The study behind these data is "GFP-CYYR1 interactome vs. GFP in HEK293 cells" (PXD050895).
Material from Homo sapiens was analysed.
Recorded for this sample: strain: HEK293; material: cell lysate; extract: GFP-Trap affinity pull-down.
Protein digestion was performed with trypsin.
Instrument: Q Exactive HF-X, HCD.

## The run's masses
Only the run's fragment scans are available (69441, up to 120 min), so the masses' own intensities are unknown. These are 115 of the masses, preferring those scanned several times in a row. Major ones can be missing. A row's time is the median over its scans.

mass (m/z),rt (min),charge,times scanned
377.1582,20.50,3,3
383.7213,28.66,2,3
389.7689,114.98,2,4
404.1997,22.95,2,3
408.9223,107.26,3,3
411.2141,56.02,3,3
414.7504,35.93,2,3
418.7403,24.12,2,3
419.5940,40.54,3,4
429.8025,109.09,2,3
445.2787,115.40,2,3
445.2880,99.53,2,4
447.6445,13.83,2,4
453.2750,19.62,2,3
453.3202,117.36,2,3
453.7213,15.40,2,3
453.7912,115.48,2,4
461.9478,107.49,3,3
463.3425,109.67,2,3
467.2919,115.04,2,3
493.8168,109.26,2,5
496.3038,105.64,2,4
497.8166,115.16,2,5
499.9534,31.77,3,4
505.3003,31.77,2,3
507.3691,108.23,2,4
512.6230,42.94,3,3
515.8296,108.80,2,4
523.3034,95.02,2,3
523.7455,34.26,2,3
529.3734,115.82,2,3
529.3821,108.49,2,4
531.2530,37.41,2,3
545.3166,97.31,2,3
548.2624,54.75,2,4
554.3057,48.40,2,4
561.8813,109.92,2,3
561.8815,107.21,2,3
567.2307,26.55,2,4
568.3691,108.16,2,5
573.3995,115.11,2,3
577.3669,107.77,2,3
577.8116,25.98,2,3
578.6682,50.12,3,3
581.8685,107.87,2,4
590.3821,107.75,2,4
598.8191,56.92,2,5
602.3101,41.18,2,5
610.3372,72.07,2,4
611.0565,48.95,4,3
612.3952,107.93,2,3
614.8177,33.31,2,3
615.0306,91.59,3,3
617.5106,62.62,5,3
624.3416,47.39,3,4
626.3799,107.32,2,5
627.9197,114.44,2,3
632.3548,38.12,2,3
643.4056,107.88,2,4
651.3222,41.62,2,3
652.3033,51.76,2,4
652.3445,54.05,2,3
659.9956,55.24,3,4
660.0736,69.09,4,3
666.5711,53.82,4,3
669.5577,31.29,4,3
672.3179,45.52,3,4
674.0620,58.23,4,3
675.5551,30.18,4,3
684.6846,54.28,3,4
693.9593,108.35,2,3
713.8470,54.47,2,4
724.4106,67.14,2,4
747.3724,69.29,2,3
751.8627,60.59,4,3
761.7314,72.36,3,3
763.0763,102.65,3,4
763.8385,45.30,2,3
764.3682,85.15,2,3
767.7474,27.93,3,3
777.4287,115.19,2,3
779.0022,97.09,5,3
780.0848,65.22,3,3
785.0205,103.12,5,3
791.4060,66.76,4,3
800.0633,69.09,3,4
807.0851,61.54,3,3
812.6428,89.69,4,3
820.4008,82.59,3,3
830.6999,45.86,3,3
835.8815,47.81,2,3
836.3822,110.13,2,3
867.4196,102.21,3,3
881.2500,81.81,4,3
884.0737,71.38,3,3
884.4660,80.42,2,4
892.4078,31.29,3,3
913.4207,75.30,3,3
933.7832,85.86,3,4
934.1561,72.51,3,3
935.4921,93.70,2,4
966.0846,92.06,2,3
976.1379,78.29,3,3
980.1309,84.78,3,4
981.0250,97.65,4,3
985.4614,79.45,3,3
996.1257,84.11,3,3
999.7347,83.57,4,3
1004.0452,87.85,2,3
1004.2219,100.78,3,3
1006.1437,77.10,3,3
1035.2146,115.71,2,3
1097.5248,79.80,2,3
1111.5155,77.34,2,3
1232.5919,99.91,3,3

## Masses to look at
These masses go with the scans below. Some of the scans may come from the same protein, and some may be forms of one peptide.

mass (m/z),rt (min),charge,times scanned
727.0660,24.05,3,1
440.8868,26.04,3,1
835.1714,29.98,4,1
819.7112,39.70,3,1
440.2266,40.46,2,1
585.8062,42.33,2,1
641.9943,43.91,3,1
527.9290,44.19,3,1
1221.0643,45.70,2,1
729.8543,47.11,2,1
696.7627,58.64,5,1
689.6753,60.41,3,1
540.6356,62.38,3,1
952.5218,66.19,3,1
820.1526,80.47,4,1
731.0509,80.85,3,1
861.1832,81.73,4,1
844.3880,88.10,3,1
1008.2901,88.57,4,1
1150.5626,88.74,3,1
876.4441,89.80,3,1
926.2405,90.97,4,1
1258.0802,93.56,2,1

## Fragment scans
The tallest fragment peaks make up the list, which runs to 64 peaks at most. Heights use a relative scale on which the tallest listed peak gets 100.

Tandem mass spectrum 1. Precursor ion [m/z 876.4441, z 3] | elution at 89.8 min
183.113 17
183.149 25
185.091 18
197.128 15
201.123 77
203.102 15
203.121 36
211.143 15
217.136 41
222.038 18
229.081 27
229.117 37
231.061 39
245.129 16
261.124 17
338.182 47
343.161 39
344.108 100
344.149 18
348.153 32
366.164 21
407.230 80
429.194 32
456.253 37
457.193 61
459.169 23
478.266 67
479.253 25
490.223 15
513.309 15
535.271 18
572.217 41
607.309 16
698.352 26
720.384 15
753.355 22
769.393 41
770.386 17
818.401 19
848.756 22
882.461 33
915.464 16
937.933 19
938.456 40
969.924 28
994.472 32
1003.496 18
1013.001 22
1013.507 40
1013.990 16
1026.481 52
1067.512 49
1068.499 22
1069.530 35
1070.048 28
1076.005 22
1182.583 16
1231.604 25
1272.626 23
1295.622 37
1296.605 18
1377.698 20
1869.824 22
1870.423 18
Sequence: DLNFLEDNPSLKDIMLANQPSPR - strong, 90%
From: Serine/threonine-protein kinase SIK2 (SIK2, Q9H0K1)
Peaks accounted for: 201.123 [a2+], 229.117 [b2+], 343.161 [b3+], 456.253 [y4+], 490.223 [b4+], 698.352 [y6+], 769.393 [y7+], 882.461 [y16-NH3++], 1013.001 [y18++], 1013.507 [y9+], 1013.990 [b18-NH3++], 1069.530 [y19++]

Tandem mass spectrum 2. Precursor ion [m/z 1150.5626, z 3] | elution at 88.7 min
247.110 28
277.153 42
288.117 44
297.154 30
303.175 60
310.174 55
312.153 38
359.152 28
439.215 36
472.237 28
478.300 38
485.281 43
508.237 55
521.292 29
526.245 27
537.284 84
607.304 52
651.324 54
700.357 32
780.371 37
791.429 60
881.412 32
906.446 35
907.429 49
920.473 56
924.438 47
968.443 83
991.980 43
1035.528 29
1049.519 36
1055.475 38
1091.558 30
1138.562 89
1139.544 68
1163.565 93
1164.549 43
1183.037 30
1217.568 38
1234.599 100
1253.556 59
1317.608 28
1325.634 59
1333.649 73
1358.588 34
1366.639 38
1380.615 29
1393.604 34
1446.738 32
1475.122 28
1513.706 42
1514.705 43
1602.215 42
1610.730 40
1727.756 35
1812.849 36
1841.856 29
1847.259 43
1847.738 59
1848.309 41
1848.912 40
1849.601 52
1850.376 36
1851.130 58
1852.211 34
Sequence: [-17.0265]-QVVESVGNQMGVGKESDIYIVANEEGQQFALK - strong, 90%
From: Serine/threonine-protein kinase RIO2 (RIOK2, Q9BVS4)
Peaks accounted for: 310.174 [b3+], 439.215 [b4+], 478.300 [y4+], 508.237 [b5-H2O+], 526.245 [b5+], 607.304 [b6-H2O+], 791.429 [y7+], 920.473 [y8+], 924.438 [b9+], 1049.519 [y9+], 1055.475 [b10+], 1091.558 [y19++], 1163.565 [y10+], 1217.568 [y11-NH3+], 1234.599 [y11+], 1333.649 [y12+], 1446.738 [y13+], 1727.756 [b17+]

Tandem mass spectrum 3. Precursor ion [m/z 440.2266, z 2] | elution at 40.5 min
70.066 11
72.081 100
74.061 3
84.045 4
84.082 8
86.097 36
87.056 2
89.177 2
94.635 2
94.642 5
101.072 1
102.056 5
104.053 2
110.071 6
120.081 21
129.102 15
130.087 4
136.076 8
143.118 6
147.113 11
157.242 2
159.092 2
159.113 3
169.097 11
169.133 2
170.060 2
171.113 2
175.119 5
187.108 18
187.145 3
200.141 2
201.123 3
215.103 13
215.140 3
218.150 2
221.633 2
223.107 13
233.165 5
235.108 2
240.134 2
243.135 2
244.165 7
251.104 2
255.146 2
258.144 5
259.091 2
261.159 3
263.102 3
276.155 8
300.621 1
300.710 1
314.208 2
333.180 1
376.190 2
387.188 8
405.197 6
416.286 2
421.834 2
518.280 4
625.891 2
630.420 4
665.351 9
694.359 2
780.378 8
Sequence: VDFIEEK - very strong, 99%
From: Large ribosomal subunit protein mL39 (MRPL39, Q9NYK5)
Peaks accounted for: 72.081 [Imm-V], 84.045 [Imm-E-H2O], 84.082 [Imm-K-NH3], 86.097 [Imm-L/I], 102.056 [Imm-E], 120.081 [Imm-F], 129.102 [y1-H2O+], 130.087 [y1-NH3+], 147.113 [y1+], 187.108 [a2+], 215.103 [b2+], 215.140 [int(IE-CO)], 233.165 [int(FI-CO)], 235.108 [int(DF-CO)], 243.135 [int(IE)], 258.144 [y2-H2O+], 259.091 [int(EE)], 261.159 [int(FI)], 263.102 [int(DF)], 276.155 [y2+], 333.180 [y5++], 376.190 [int(DFI)], 387.188 [y3-H2O+], 405.197 [y3+], 518.280 [y4+], 665.351 [y5+], 780.378 [y6+]

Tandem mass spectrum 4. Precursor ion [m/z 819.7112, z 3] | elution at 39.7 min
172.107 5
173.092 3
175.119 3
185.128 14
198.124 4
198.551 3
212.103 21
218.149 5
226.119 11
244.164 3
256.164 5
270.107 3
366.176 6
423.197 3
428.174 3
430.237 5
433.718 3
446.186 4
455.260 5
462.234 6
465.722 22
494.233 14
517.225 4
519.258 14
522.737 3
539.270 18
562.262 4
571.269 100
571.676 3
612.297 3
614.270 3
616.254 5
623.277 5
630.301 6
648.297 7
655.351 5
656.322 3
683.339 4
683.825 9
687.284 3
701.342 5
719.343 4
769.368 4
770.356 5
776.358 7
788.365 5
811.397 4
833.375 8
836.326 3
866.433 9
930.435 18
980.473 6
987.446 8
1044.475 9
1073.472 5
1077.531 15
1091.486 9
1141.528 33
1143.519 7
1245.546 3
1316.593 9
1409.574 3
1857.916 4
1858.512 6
Sequence: ALASGTEASSTDPGAPGGPGGAEGPM[+15.9949]AK - very strong, 99%
From: Ubiquitin-conjugating enzyme E2 S (UBE2S, Q16763)
Peaks accounted for: 185.128 [b2+], 212.103 [int(PGG)], 218.149 [y2+], 226.119 [int(PGA)], 256.164 [b3+], 270.107 [int(DPG)], 366.176 [int(PGGPG)], 423.197 [int(PGGPGG)], 433.718 [y10-CH4SO++], 455.260 [y5-CH4SO+], 462.234 [y4+], 465.722 [y10++], 494.233 [y11++], 519.258 [y5+], 522.737 [y12++], 539.270 [y13-CH4SO++], 562.262 [y13-H2O++], 571.269 [y13++], 612.297 [b7-H2O+], 630.301 [b7+], 648.297 [y6+], 683.339 [b8-H2O+], 683.825 [y16++], 701.342 [b8+], 719.343 [y7+], 770.356 [b9-H2O+], 776.358 [y8+], 788.365 [b9+], 833.375 [y9+], 866.433 [y10-CH4SO+], 930.435 [y10+], 980.473 [y12-CH4SO+], 987.446 [y11+], 1044.475 [y12+], 1073.472 [b12-H2O+], 1077.531 [y13-CH4SO+], 1091.486 [b12+], 1141.528 [y13+], 1245.546 [b14+], 1316.593 [b15+]

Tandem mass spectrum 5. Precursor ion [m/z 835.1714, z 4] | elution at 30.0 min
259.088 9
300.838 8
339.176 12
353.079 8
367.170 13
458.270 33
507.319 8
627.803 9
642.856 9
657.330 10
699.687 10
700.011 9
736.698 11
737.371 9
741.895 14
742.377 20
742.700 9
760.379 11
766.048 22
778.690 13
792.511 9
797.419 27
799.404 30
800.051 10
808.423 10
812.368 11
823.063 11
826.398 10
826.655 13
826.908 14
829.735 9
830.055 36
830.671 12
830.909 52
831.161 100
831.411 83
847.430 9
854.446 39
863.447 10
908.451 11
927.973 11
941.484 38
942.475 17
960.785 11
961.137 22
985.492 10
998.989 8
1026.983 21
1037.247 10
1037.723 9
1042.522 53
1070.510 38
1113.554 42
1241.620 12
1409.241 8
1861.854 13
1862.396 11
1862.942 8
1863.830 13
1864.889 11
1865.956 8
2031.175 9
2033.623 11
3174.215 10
Sequence: GPPRPRPAPAVGEAEDKENQQATSGPNQPSVR - strong, 90%
From: Y-box-binding protein 3 (YBX3, P16989)
Peaks accounted for: 458.270 [y4+], 699.687 [b20+++], 741.895 [b15++], 742.377 [y14++], 766.048 [b22+++], 797.419 [y7+], 799.404 [b16++], 830.671 [prec-H2O++++], 830.909 [prec-NH3++++], 831.161 [prec-NH3++++ isotope], 831.411 [prec-NH3++++ 2nd isotope], 854.446 [y8+], 863.447 [b17++], 927.973 [b18++], 941.484 [y9+], 1042.522 [y10+], 1113.554 [y11+], 1241.620 [y12+]

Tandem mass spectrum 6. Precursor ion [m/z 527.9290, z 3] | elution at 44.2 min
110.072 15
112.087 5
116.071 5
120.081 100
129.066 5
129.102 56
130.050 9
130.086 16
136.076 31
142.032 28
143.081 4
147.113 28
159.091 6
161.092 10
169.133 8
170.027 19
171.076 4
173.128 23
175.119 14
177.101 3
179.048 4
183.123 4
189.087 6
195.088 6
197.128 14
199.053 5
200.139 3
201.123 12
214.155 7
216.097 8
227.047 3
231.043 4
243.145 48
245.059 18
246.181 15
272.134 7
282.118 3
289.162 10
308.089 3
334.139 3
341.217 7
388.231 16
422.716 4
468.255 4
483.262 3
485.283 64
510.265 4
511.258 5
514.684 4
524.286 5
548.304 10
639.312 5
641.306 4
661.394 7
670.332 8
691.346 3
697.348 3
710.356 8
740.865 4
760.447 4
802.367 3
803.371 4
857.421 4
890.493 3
Sequence: TSGHVDKFADFMVK - very strong, 99%
From: Glycine--tRNA ligase (GARS1, P41250)
Peaks accounted for: 110.072 [Imm-H], 120.081 [Imm-F], 129.102 [y1-H2O+], 130.086 [y1-NH3+], 147.113 [y1+], 161.092 [a2+], 171.076 [b2-H2O+], 189.087 [b2+], 246.181 [y2+], 282.118 [int(SGH)], 334.139 [int(FAD)], 524.286 [y4+], 639.312 [y5+], 697.348 [y12++], 710.356 [y6+], 740.865 [y13++], 857.421 [y7+]

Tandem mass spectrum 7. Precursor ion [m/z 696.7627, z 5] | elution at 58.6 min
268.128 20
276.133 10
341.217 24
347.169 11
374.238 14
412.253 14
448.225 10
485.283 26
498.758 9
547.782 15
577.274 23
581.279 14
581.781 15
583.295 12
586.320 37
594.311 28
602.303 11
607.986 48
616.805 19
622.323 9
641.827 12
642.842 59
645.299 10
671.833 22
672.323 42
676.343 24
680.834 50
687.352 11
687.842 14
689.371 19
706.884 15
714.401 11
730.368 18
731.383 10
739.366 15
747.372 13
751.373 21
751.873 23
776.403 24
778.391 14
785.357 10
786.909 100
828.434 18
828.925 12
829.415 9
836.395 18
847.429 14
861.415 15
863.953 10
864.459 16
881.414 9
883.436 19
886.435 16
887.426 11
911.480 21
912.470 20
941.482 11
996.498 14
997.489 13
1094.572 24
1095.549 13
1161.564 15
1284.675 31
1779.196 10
Sequence: no reliable match

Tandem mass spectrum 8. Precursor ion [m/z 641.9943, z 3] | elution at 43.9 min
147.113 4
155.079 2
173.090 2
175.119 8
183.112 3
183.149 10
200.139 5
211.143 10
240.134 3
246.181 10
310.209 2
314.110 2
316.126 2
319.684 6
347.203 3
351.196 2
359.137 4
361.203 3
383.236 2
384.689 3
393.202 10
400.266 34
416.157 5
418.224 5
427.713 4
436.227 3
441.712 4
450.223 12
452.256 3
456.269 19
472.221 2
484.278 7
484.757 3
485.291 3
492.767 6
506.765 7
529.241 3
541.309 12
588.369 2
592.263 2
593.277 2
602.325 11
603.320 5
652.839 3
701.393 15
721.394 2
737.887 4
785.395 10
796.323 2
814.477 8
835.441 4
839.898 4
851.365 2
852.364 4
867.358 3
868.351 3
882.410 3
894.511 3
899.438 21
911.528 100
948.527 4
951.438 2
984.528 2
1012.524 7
Sequence: TSGHVDKFADFMVKDVK - strong, 90%
From: Glycine--tRNA ligase (GARS1, P41250)
Peaks accounted for: 147.113 [y1+], 246.181 [y2+], 427.713 [b8-H2O++], 588.369 [y5+], 701.393 [y6-H2O+], 839.898 [b15++]

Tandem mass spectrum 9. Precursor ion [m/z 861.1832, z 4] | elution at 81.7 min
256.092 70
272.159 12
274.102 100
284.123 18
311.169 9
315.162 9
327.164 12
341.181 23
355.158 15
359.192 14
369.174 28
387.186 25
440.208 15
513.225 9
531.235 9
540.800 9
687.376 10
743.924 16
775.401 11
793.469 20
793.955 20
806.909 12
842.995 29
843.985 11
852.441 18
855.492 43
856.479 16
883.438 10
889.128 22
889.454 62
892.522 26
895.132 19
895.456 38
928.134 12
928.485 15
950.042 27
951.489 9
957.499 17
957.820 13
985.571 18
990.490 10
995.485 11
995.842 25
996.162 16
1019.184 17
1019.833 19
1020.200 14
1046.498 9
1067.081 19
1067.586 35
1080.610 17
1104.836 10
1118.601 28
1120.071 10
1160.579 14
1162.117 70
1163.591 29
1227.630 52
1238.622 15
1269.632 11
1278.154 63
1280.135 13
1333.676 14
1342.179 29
Sequence: GESLADSVQTMSCYADVVVLRHPQPGAVELAAK - very strong, 99%
From: Multifunctional protein CAD (CAD, P27708)
Peaks accounted for: 256.092 [b3-H2O+], 272.159 [y3-NH3+], 274.102 [b3+], 315.162 [int(SVQ)], 359.192 [a4+], 369.174 [b4-H2O+], 387.186 [b4+], 440.208 [b5-H2O+], 540.800 [y11++], 687.376 [y13++], 743.924 [y14++], 793.469 [y15++], 842.995 [y16++], 852.441 [y24+++], 855.492 [y9+], 892.522 [y17++], 895.132 [y25+++], 928.134 [y26+++], 950.042 [y18++], 985.571 [y19++], 995.485 [y28+++], 1019.184 [y29+++], 1067.081 [y20++], 1067.586 [y20++ isotope], 1080.610 [y11+], 1118.601 [y21++], 1162.117 [y22++], 1227.630 [y23++], 1269.632 [y24-NH3++], 1278.154 [y24++], 1333.676 [y25-NH3++], 1342.179 [y25++]

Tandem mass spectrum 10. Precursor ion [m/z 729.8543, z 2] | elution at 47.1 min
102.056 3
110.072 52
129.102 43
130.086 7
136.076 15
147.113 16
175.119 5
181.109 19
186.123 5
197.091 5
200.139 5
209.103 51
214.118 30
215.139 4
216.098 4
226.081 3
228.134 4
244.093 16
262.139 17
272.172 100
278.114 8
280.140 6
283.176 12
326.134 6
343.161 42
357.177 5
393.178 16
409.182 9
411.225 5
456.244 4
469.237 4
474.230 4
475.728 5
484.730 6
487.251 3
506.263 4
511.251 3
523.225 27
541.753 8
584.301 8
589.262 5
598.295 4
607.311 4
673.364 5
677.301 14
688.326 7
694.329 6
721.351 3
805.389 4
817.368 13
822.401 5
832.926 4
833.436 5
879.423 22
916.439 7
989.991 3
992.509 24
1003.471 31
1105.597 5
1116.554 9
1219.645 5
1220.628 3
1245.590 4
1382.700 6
Sequence: VNEISVEVDSDPR - very strong, 99%
From: Multifunctional protein CAD (CAD, P27708)
Peaks accounted for: 102.056 [Imm-E], 175.119 [y1+], 186.123 [a2+], 197.091 [b2-NH3+], 214.118 [b2+], 272.172 [y2+], 326.134 [b3-NH3+], 343.161 [b3+], 357.177 [int(NEI)], 456.244 [b4+], 474.230 [y4+], 589.262 [y5+], 688.326 [y6+], 721.351 [prec-NH3++], 817.368 [y7+], 916.439 [y8+], 1003.471 [y9+], 1116.554 [y10+], 1245.590 [y11+]
Likely also present: HAAENPGKYNILGTNTIMDK [z=3] - 147.113 [y1+], 209.103 [b2+], 262.139 [y2+], 280.140 [b3+], 393.178 [y3+], 409.182 [b4+], 506.263 [y4+], 523.225 [b5+], 607.311 [y5+], 677.301 [b7+], 822.401 [y7+], 879.423 [y8+], 992.509 [y9+], 1105.597 [y10+], 1382.700 [y12+]

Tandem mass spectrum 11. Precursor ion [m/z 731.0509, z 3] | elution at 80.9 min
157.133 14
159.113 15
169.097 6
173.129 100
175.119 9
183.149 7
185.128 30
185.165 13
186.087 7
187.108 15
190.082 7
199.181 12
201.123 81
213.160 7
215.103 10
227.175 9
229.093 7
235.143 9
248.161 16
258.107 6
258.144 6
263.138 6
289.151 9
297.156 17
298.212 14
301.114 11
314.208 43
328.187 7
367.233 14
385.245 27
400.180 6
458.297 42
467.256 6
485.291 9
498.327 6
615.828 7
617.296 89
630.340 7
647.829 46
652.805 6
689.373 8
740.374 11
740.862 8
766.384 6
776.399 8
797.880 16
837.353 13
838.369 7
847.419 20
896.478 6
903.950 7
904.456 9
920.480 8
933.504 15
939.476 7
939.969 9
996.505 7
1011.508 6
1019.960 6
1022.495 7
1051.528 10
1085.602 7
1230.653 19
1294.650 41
Sequence: SILALVDGQPWDM[+15.9949]YKPLTK - very strong, 99%
From: Large ribosomal subunit protein mL39 (MRPL39, Q9NYK5)
Peaks accounted for: 157.133 [int(LA-CO)], 173.129 [a2+], 185.128 [int(LA)], 185.165 [int(LV-CO)], 186.087 [int(GQ)], 187.108 [int(VD-CO)], 199.181 [int(IL-CO)], 201.123 [b2+], 213.160 [int(LV)], 215.103 [int(VD)], 227.175 [int(IL)], 248.161 [y2+], 298.212 [int(ILA)], 301.114 [int(DGQ)], 314.208 [b3+], 328.187 [int(LVD)], 367.233 [b4-H2O+], 385.245 [b4+], 400.180 [int(VDGQ)], 458.297 [y4+], 498.327 [b5+], 615.828 [y10-CH4SO++], 647.829 [y10++], 740.374 [y12++], 797.880 [y13++], 847.419 [y14++], 903.950 [y15++], 904.456 [y15++ isotope], 939.476 [y16++], 1011.508 [y8+], 1230.653 [y10-CH4SO+], 1294.650 [y10+]

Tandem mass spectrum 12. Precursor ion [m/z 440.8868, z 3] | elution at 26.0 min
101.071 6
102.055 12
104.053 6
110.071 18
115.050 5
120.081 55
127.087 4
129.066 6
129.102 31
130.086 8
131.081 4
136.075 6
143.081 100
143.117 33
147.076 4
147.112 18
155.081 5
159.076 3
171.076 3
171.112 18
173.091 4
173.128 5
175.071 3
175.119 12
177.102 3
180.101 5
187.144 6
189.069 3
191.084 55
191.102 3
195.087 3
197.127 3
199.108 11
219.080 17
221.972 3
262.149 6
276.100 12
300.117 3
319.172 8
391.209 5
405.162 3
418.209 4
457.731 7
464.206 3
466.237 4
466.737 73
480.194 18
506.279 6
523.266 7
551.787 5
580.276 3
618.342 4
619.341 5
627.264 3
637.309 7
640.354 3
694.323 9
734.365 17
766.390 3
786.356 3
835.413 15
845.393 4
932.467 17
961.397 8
Sequence: SMGLPTSDEQKK - very strong, 98%
From: Nuclear migration protein nudC (NUDC, Q9Y266)
Peaks accounted for: 101.071 [Imm-Q], 102.055 [Imm-E], 104.053 [Imm-M], 129.102 [y1-H2O+], 130.086 [y1-NH3+], 147.112 [y1+], 191.084 [a2+], 219.080 [b2+], 276.100 [b3+], 418.209 [y7++], 457.731 [y8-H2O++], 466.737 [y8++], 551.787 [y10++], 734.365 [y6+], 835.413 [y7+], 932.467 [y8+]
Likely also present: HGGGGGGFGGGGFGSR [z=3] - 175.119 [y1+], 195.087 [b2+], 262.149 [y2+], 319.172 [y3+], 466.237 [y4+], 480.194 [b7+], 627.264 [b8+], 694.323 [y8+]

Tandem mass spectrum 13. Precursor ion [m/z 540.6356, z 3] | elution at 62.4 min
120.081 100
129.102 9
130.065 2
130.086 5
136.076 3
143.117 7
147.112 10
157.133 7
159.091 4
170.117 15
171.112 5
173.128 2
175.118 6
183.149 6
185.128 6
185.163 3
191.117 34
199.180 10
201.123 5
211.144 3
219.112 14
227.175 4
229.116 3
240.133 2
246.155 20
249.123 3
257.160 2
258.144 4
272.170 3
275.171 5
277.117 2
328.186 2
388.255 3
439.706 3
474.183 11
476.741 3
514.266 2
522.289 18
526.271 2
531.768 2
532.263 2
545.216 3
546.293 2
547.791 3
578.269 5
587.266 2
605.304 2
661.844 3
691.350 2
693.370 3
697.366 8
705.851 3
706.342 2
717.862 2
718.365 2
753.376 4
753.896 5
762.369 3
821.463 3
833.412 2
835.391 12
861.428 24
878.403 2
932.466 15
Sequence: ILALDCGLKYNQIR - strong, 90%
From: Multifunctional protein CAD (CAD, P27708)
Peaks accounted for: 136.076 [Imm-Y], 175.118 [y1+], 199.180 [a2+], 227.175 [b2+], 547.791 [y9++], 605.304 [y10++], 661.844 [y11++], 693.370 [y5+], 697.366 [y12++], 753.896 [y13++], 821.463 [y6+]

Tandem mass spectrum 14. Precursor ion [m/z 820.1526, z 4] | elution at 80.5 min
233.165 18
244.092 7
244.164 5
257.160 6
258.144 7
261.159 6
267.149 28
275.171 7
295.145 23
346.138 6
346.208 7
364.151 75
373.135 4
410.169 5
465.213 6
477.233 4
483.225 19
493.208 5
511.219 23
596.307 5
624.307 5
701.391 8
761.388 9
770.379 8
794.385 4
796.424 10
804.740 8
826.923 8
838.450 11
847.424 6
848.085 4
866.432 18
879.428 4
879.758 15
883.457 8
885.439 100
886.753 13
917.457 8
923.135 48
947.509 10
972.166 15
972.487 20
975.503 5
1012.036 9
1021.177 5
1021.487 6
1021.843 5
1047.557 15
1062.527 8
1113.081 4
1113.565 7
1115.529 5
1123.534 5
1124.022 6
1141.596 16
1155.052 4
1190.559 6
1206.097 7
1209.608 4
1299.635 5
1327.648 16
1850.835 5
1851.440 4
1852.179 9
Sequence: TDFFIGGEEGMAEKLITQTFSHHNQLAQK - very strong, 99%
From: Nuclear migration protein nudC (NUDC, Q9Y266)
Peaks accounted for: 233.165 [int(FI-CO)], 244.092 [int(GGE)], 257.160 [y2-H2O+], 258.144 [y2-NH3+], 261.159 [int(FI)], 267.149 [int(FF-CO)], 275.171 [y2+], 295.145 [int(FF)], 346.138 [b3-H2O+], 346.208 [y3+], 364.151 [b3+], 373.135 [int(GGEE)], 410.169 [int(DFF)], 483.225 [a4+], 493.208 [b4-H2O+], 511.219 [b4+], 596.307 [y10-H2O++], 624.307 [b5+], 701.391 [y6+], 761.388 [y20+++], 770.379 [y13++], 826.923 [y14++], 838.450 [y7+], 847.424 [y22+++], 866.432 [y23+++], 883.457 [y15++], 885.439 [y24+++], 923.135 [y25+++], 947.509 [y16++], 972.166 [y26+++], 975.503 [y8+], 1012.036 [y17++], 1021.177 [y27+++], 1047.557 [y18++], 1062.527 [y9+], 1113.081 [y19++], 1141.596 [y20++], 1206.097 [y21++], 1209.608 [y10+], 1327.648 [y24++]

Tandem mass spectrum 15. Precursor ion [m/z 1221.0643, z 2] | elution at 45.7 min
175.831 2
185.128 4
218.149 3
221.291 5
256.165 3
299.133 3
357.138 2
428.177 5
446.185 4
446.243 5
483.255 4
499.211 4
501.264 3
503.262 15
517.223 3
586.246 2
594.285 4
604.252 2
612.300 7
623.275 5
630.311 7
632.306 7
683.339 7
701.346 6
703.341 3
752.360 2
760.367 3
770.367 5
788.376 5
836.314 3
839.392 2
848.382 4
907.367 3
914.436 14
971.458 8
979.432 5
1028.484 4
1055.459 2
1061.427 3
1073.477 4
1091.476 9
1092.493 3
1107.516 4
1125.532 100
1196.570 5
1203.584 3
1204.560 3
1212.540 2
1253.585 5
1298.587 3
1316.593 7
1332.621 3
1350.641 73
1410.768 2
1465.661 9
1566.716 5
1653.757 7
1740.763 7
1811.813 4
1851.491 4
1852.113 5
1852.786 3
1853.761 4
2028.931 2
Against scan 4, this peptide measures about 16.00 Da lighter. Recurring here: scan 4's b2+, b3+, b7+, b8+, b9+, b12+, b15+ and y2+. Moved by the same mass: scan 4's y4+ to 446.243, y5+ to 503.262, y6+ to 632.306, y7+ to 703.341, y8+ to 760.367.
Sequence: ALASGTEASSTDPGAPGGPGGAEGPMAK - very strong, 99%
From: Ubiquitin-conjugating enzyme E2 S (UBE2S, Q16763)
Peaks accounted for: 185.128 [b2+], 218.149 [y2+], 256.165 [b3+], 446.243 [y4+], 483.255 [b6-H2O+], 501.264 [b6+], 503.262 [y5+], 612.300 [b7-H2O+], 630.311 [b7+], 632.306 [y6+], 683.339 [b8-H2O+], 701.346 [b8+], 703.341 [y7+], 760.367 [y8+], 770.367 [b9-H2O+], 788.376 [b9+], 914.436 [y10+], 971.458 [y11+], 1028.484 [y12+], 1073.477 [b12-H2O+], 1091.476 [b12+], 1107.516 [y13-H2O+], 1125.532 [y13+], 1196.570 [y14+], 1212.540 [prec-NH3++], 1253.585 [y15+], 1298.587 [b15-H2O+], 1316.593 [b15+], 1332.621 [y16-H2O+], 1350.641 [y16+], 1465.661 [y17+], 1566.716 [y18+], 1653.757 [y19+], 1740.763 [y20+], 1811.813 [y21+]

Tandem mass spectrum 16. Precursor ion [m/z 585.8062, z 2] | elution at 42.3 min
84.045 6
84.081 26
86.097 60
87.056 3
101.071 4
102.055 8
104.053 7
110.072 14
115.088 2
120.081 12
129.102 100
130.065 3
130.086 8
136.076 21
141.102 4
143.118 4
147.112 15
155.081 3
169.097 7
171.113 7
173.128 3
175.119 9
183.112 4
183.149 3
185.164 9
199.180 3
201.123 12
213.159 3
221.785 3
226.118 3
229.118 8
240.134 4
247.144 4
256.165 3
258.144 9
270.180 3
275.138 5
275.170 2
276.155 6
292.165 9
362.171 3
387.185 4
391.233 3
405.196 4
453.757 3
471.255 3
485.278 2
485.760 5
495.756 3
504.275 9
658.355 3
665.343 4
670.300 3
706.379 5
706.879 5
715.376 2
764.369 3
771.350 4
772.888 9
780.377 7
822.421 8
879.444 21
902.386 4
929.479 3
Against scan 3, the neutral mass is about 291.16 Da heavier. The peaks in common include scan 3's y1+, y2+, y3+, y5+ and y6+.
Sequence: YKVDFIEEK - very strong, 99%
From: Large ribosomal subunit protein mL39 (MRPL39, Q9NYK5)
Peaks accounted for: 84.045 [Imm-E-H2O], 84.081 [Imm-K-NH3], 86.097 [Imm-L/I], 102.055 [Imm-E], 120.081 [Imm-F], 129.102 [y1-H2O+], 130.086 [y1-NH3+], 136.076 [Imm-Y], 147.112 [y1+], 258.144 [y2-H2O+], 275.138 [b2-NH3+], 276.155 [y2+], 292.165 [b2+], 362.171 [int(VDF)], 387.185 [y3-H2O+], 391.233 [b3+], 405.196 [y3+], 495.756 [y8-NH3++], 504.275 [y8++], 665.343 [y5+], 780.377 [y6+], 879.444 [y7+]

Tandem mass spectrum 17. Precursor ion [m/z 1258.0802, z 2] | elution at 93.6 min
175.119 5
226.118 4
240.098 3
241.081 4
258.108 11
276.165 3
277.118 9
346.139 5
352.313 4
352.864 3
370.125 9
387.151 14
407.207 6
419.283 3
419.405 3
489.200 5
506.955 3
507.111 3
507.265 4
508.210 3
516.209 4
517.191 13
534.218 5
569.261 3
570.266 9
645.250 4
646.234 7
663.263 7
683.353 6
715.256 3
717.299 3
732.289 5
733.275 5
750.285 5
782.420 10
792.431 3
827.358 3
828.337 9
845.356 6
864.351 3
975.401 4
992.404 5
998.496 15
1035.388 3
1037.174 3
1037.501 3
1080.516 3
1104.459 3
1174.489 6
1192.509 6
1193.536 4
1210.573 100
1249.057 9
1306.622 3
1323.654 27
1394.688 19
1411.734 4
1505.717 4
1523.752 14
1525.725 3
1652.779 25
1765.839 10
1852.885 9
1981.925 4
Sequence: QEEFESIEEALPDTDVLYMTR - very strong, 99%
From: Multifunctional protein CAD (CAD, P27708)
Peaks accounted for: 175.119 [y1+], 240.098 [b2-H2O+], 241.081 [b2-NH3+], 258.108 [b2+], 276.165 [y2+], 277.118 [int(EF)], 370.125 [b3-NH3+], 387.151 [b3+], 407.207 [y3+], 507.265 [int(VLYM)], 516.209 [b4-H2O+], 517.191 [b4-NH3+], 534.218 [b4+], 570.266 [y4+], 645.250 [b5-H2O+], 646.234 [b5-NH3+], 663.263 [b5+], 683.353 [y5+], 732.289 [b6-H2O+], 733.275 [b6-NH3+], 750.285 [b6+], 782.420 [y6+], 845.356 [b7-H2O+], 975.401 [b8-NH3+], 992.404 [b8+], 998.496 [y8+], 1174.489 [b10-H2O+], 1192.509 [b10+], 1193.536 [y10-NH3+], 1210.573 [y10+], 1249.057 [prec-H2O++], 1306.622 [y11-NH3+], 1323.654 [y11+], 1394.688 [y12+], 1505.717 [y13-H2O+], 1523.752 [y13+], 1652.779 [y14+], 1765.839 [y15+], 1852.885 [y16+], 1981.925 [y17+]

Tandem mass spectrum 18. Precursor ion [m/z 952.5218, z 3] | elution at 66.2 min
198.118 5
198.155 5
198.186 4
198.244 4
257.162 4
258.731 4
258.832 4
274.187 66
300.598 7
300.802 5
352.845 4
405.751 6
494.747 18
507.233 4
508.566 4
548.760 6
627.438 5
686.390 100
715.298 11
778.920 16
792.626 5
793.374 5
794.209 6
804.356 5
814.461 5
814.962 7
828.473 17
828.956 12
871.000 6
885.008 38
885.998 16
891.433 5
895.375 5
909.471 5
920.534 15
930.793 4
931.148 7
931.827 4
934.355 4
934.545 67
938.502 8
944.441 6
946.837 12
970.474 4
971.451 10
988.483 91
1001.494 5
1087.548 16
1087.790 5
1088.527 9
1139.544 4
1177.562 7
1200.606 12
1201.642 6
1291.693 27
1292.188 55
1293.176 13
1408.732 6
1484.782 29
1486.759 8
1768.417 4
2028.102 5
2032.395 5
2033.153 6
Sequence: RVVLRGEVAYIDGQVLVPPGYGQDVR - strong, 90%
From: Multifunctional protein CAD (CAD, P27708)
Peaks accounted for: 257.162 [y2-NH3+], 274.187 [y2+], 405.751 [b7++], 494.747 [y9++], 686.390 [b12++], 778.920 [b14++], 828.473 [b15++], 885.008 [b16++], 891.433 [y8+], 934.545 [b17++], 946.837 [prec-NH3+++], 970.474 [y9-H2O+], 971.451 [y9-NH3+], 988.483 [y9+], 1087.548 [y10+], 1291.693 [b24++], 1292.188 [y24-NH3++], 1484.782 [y14+]

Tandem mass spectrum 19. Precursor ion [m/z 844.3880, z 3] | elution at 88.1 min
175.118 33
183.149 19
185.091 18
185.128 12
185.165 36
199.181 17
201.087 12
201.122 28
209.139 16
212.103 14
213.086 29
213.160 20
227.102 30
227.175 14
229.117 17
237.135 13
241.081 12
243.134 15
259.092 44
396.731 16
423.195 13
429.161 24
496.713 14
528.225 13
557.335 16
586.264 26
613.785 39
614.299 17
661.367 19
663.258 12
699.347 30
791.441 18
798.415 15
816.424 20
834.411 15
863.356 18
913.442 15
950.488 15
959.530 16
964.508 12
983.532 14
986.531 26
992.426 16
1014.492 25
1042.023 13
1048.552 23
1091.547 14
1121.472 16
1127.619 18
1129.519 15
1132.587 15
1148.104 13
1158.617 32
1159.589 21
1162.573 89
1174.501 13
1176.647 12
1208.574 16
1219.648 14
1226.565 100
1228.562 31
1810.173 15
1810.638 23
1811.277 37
Relative to scan 17, this peptide measures about 16.00 Da heavier. Recurring here: that scan's b5+, b8+ and y1+. Moved by the same mass: that scan's y3+ to 423.195, y4+ to 586.264, y5+ to 699.347, y6+ to 798.415, y8+ to 1014.492.
Sequence: QEEFESIEEALPDTDVLYM[+15.9949]TR - very strong, 99%
From: Multifunctional protein CAD (CAD, P27708)
Peaks accounted for: 175.118 [y1+], 212.103 [y3++], 241.081 [b2-NH3+], 423.195 [y3+], 429.161 [int(PDTD)], 528.225 [int(PDTDV)], 586.264 [y4+], 613.785 [y10++], 663.258 [b5+], 699.347 [y5+], 798.415 [y6+], 913.442 [y7+], 950.488 [y8-CH4SO+], 992.426 [b8+], 1014.492 [y8+], 1121.472 [b9+], 1129.519 [y9+], 1162.573 [y10-CH4SO+], 1174.501 [b10-H2O+], 1208.574 [y10-H2O+], 1226.565 [y10+]

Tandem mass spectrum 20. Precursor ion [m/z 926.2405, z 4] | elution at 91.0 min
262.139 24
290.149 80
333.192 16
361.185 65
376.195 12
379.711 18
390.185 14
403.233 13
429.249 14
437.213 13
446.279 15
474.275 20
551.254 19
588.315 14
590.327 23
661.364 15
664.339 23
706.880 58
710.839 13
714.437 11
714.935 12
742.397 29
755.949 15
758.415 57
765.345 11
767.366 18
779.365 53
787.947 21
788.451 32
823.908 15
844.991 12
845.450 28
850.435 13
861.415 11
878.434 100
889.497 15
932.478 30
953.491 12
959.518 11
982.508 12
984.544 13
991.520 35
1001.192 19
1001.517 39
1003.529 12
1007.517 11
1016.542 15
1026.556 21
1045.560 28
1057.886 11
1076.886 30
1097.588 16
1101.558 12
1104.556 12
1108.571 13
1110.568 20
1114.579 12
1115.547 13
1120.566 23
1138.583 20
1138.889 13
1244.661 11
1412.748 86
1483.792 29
Sequence: AAFALGGLGSGFASNREELSALVAPAFAHTSQVLVDK - very strong, 99%
From: Multifunctional protein CAD (CAD, P27708)
Peaks accounted for: 262.139 [y2+], 290.149 [b3+], 333.192 [a4+], 361.185 [b4+], 403.233 [int(AFAL)], 446.279 [a5+], 474.275 [b5+], 588.315 [b7+], 706.880 [y13++], 742.397 [y14++], 758.415 [b9+], 788.451 [y7+], 845.450 [b10+], 889.497 [y8+], 1026.556 [y9+], 1057.886 [y31+++], 1076.886 [b33+++], 1097.588 [y10+], 1101.558 [b23-NH3++], 1114.579 [b34+++], 1120.566 [b13+], 1244.661 [y11+], 1412.748 [y13+], 1483.792 [y14+]

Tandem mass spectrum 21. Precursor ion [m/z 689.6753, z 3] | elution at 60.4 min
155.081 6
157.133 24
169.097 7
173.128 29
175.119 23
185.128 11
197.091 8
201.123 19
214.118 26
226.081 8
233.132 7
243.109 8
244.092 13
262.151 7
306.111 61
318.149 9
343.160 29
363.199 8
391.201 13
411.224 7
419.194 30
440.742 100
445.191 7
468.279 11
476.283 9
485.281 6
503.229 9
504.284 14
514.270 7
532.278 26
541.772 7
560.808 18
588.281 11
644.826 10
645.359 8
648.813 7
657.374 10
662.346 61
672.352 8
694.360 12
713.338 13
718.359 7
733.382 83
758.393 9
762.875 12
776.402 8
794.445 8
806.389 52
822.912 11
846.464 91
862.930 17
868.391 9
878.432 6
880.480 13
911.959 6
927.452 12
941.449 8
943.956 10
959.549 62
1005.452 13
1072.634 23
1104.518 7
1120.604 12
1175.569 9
Compared with scan 10, the neutral mass is about 608.31 Da heavier. The peaks in common include that scan's b2+, b3+ and y1+. Moved by the same mass: scan 10's y2+ to 880.480 (y7+ here).
Sequence: VNEISVEVDSDPRAAYFR - very strong, 99%
From: Multifunctional protein CAD (CAD, P27708)
Peaks accounted for: 175.119 [y1+], 197.091 [b2-NH3+], 214.118 [b2+], 343.160 [b3+], 440.742 [y7++], 541.772 [y9++], 648.813 [y11++], 713.338 [y12++], 762.875 [y13++], 806.389 [y14++], 862.930 [y15++], 880.480 [y7+], 927.452 [y16++]
Likely also present: TGM[+15.9949]ILLAGEITSR [z=2] - 262.151 [y2+], 306.111 [b3+], 363.199 [y3+], 419.194 [b4+], 476.283 [y4+], 532.278 [b5+], 645.359 [b6+], 662.346 [y6+], 733.382 [y7+], 846.464 [y8+], 959.549 [y9+], 1072.634 [y10+]

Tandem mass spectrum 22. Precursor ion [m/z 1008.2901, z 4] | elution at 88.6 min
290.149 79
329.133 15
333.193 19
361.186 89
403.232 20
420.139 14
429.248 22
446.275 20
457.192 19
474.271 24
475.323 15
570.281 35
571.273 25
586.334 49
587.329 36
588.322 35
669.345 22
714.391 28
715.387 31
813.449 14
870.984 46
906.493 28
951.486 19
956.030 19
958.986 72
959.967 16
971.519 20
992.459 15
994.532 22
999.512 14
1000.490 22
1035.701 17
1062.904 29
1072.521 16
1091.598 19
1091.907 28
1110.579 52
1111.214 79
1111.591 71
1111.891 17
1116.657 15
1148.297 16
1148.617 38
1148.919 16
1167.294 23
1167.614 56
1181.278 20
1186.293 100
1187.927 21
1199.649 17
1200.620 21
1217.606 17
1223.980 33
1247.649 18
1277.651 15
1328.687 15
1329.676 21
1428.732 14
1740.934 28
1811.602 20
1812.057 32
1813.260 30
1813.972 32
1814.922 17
Against scan 20, the neutral mass is about 328.20 Da heavier. Shared peaks include scan 20's b3+, b4+, b5+ and b7+. Shifted by that mass, divided by the ion's charge: that scan's y7+ to 1116.657 (y10+ here), y13+ to 1740.934 (y16+ here), y13++ to 870.984 (y16++ here), y14++ to 906.493 (y17++ here), y31+++ to 1167.294 (y34+++ here).
Sequence: AAFALGGLGSGFASNREELSALVAPAFAHTSQVLVDKSLK - strong, 90%
From: Multifunctional protein CAD (CAD, P27708)
Peaks accounted for: 290.149 [b3+], 333.193 [a4+], 361.186 [b4+], 403.232 [int(AFAL)], 446.275 [a5+], 474.271 [b5+], 475.323 [y4+], 588.322 [b7+], 813.449 [y15-H2O++], 870.984 [y16++], 906.493 [y17++], 956.030 [y18++], 959.967 [b20-NH3++], 994.532 [y28+++], 1091.598 [y21++], 1110.579 [y32+++], 1116.657 [y10+], 1148.297 [y33+++], 1167.294 [y34+++], 1186.293 [y35+++], 1223.980 [y36+++], 1247.649 [y37+++], 1329.676 [b28-H2O++], 1740.934 [y16+]

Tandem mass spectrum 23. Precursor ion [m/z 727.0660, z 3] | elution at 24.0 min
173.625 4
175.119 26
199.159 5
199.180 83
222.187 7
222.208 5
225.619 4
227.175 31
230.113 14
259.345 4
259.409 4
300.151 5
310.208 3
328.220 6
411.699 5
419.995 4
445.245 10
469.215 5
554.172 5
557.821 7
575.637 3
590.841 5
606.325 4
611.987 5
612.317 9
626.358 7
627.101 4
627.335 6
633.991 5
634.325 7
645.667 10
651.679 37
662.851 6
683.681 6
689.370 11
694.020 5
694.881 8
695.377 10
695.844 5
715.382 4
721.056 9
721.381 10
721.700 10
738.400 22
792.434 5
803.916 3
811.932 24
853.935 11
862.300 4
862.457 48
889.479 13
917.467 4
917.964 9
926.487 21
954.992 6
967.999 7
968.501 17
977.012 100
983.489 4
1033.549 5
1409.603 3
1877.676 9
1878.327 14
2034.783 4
Sequence: LITQTFSHHNQLAQKTRR - very strong, 99%
From: Nuclear migration protein nudC (NUDC, Q9Y266)
Peaks accounted for: 175.119 [y1+], 199.180 [a2+], 227.175 [b2+], 230.113 [int(TQ)], 310.208 [b3-H2O+], 328.220 [b3+], 557.821 [y9++], 626.358 [y10++], 651.679 [y16+++], 689.370 [y17+++], 694.881 [y11++], 695.377 [y11++ isotope], 721.056 [prec-H2O+++], 721.381 [prec-NH3+++], 738.400 [y12++], 811.932 [y13++], 853.935 [y14-NH3++], 862.457 [y14++], 917.964 [y15-NH3++], 926.487 [y15++], 967.999 [y16-H2O++], 968.501 [y16-NH3++], 977.012 [y16++], 1033.549 [y17++]

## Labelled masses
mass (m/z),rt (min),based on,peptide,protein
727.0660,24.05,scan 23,LITQTFSHHNQLAQKTRR,NUDC
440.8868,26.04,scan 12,SMGLPTSDEQKK,NUDC
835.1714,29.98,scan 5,GPPRPRPAPAVGEAEDKENQQATSGPNQPSVR,YBX3
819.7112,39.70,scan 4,ALASGTEASSTDPGAPGGPGGAEGPM[+15.9949]AK,UBE2S
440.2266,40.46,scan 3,VDFIEEK,MRPL39
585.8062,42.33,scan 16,YKVDFIEEK,MRPL39
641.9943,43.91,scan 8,TSGHVDKFADFMVKDVK,GARS1
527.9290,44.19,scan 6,TSGHVDKFADFMVK,GARS1
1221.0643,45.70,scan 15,ALASGTEASSTDPGAPGGPGGAEGPMAK,UBE2S
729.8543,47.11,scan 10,VNEISVEVDSDPR,CAD
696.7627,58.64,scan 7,unlabelled,-
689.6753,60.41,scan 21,VNEISVEVDSDPRAAYFR,CAD
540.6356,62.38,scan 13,ILALDCGLKYNQIR,CAD
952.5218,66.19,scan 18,RVVLRGEVAYIDGQVLVPPGYGQDVR,CAD
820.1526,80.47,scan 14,TDFFIGGEEGMAEKLITQTFSHHNQLAQK,NUDC
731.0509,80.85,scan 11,SILALVDGQPWDM[+15.9949]YKPLTK,MRPL39
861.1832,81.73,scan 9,GESLADSVQTMSCYADVVVLRHPQPGAVELAAK,CAD
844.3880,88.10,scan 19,QEEFESIEEALPDTDVLYM[+15.9949]TR,CAD
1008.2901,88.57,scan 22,AAFALGGLGSGFASNREELSALVAPAFAHTSQVLVDKSLK,CAD
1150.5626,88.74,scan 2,[-17.0265]-QVVESVGNQMGVGKESDIYIVANEEGQQFALK,RIOK2
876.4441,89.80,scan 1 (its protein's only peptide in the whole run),DLNFLEDNPSLKDIMLANQPSPR,SIK2 (rests on one peptide)
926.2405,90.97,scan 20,AAFALGGLGSGFASNREELSALVAPAFAHTSQVLVDK,CAD
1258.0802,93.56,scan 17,QEEFESIEEALPDTDVLYMTR,CAD

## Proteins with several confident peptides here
- Scans 3, 11 and 16: 3 peptides of Large ribosomal subunit protein mL39 (MRPL39, Q9NYK5). These scans cover residues 103-121 and 235-243 of its 338 residues.
- Scans 6 and 8: 2 peptides of Glycine--tRNA ligase (GARS1, P41250). These scans cover residues 191-207 of its 739 residues.
- Scans 9, 10, 13, 17, 18, 19, 20, 21 and 22: 8 peptides of Multifunctional protein CAD (CAD, P27708). These scans cover residues 178-191, 556-595, 1785-1810, 2004-2036, 2126-2146 and 2188-2205 of its 2225 residues.
- Scans 12, 14 and 23: 3 peptides of Nuclear migration protein nudC (NUDC, Q9Y266). These scans cover residues 40-71 and 298-309 of its 331 residues.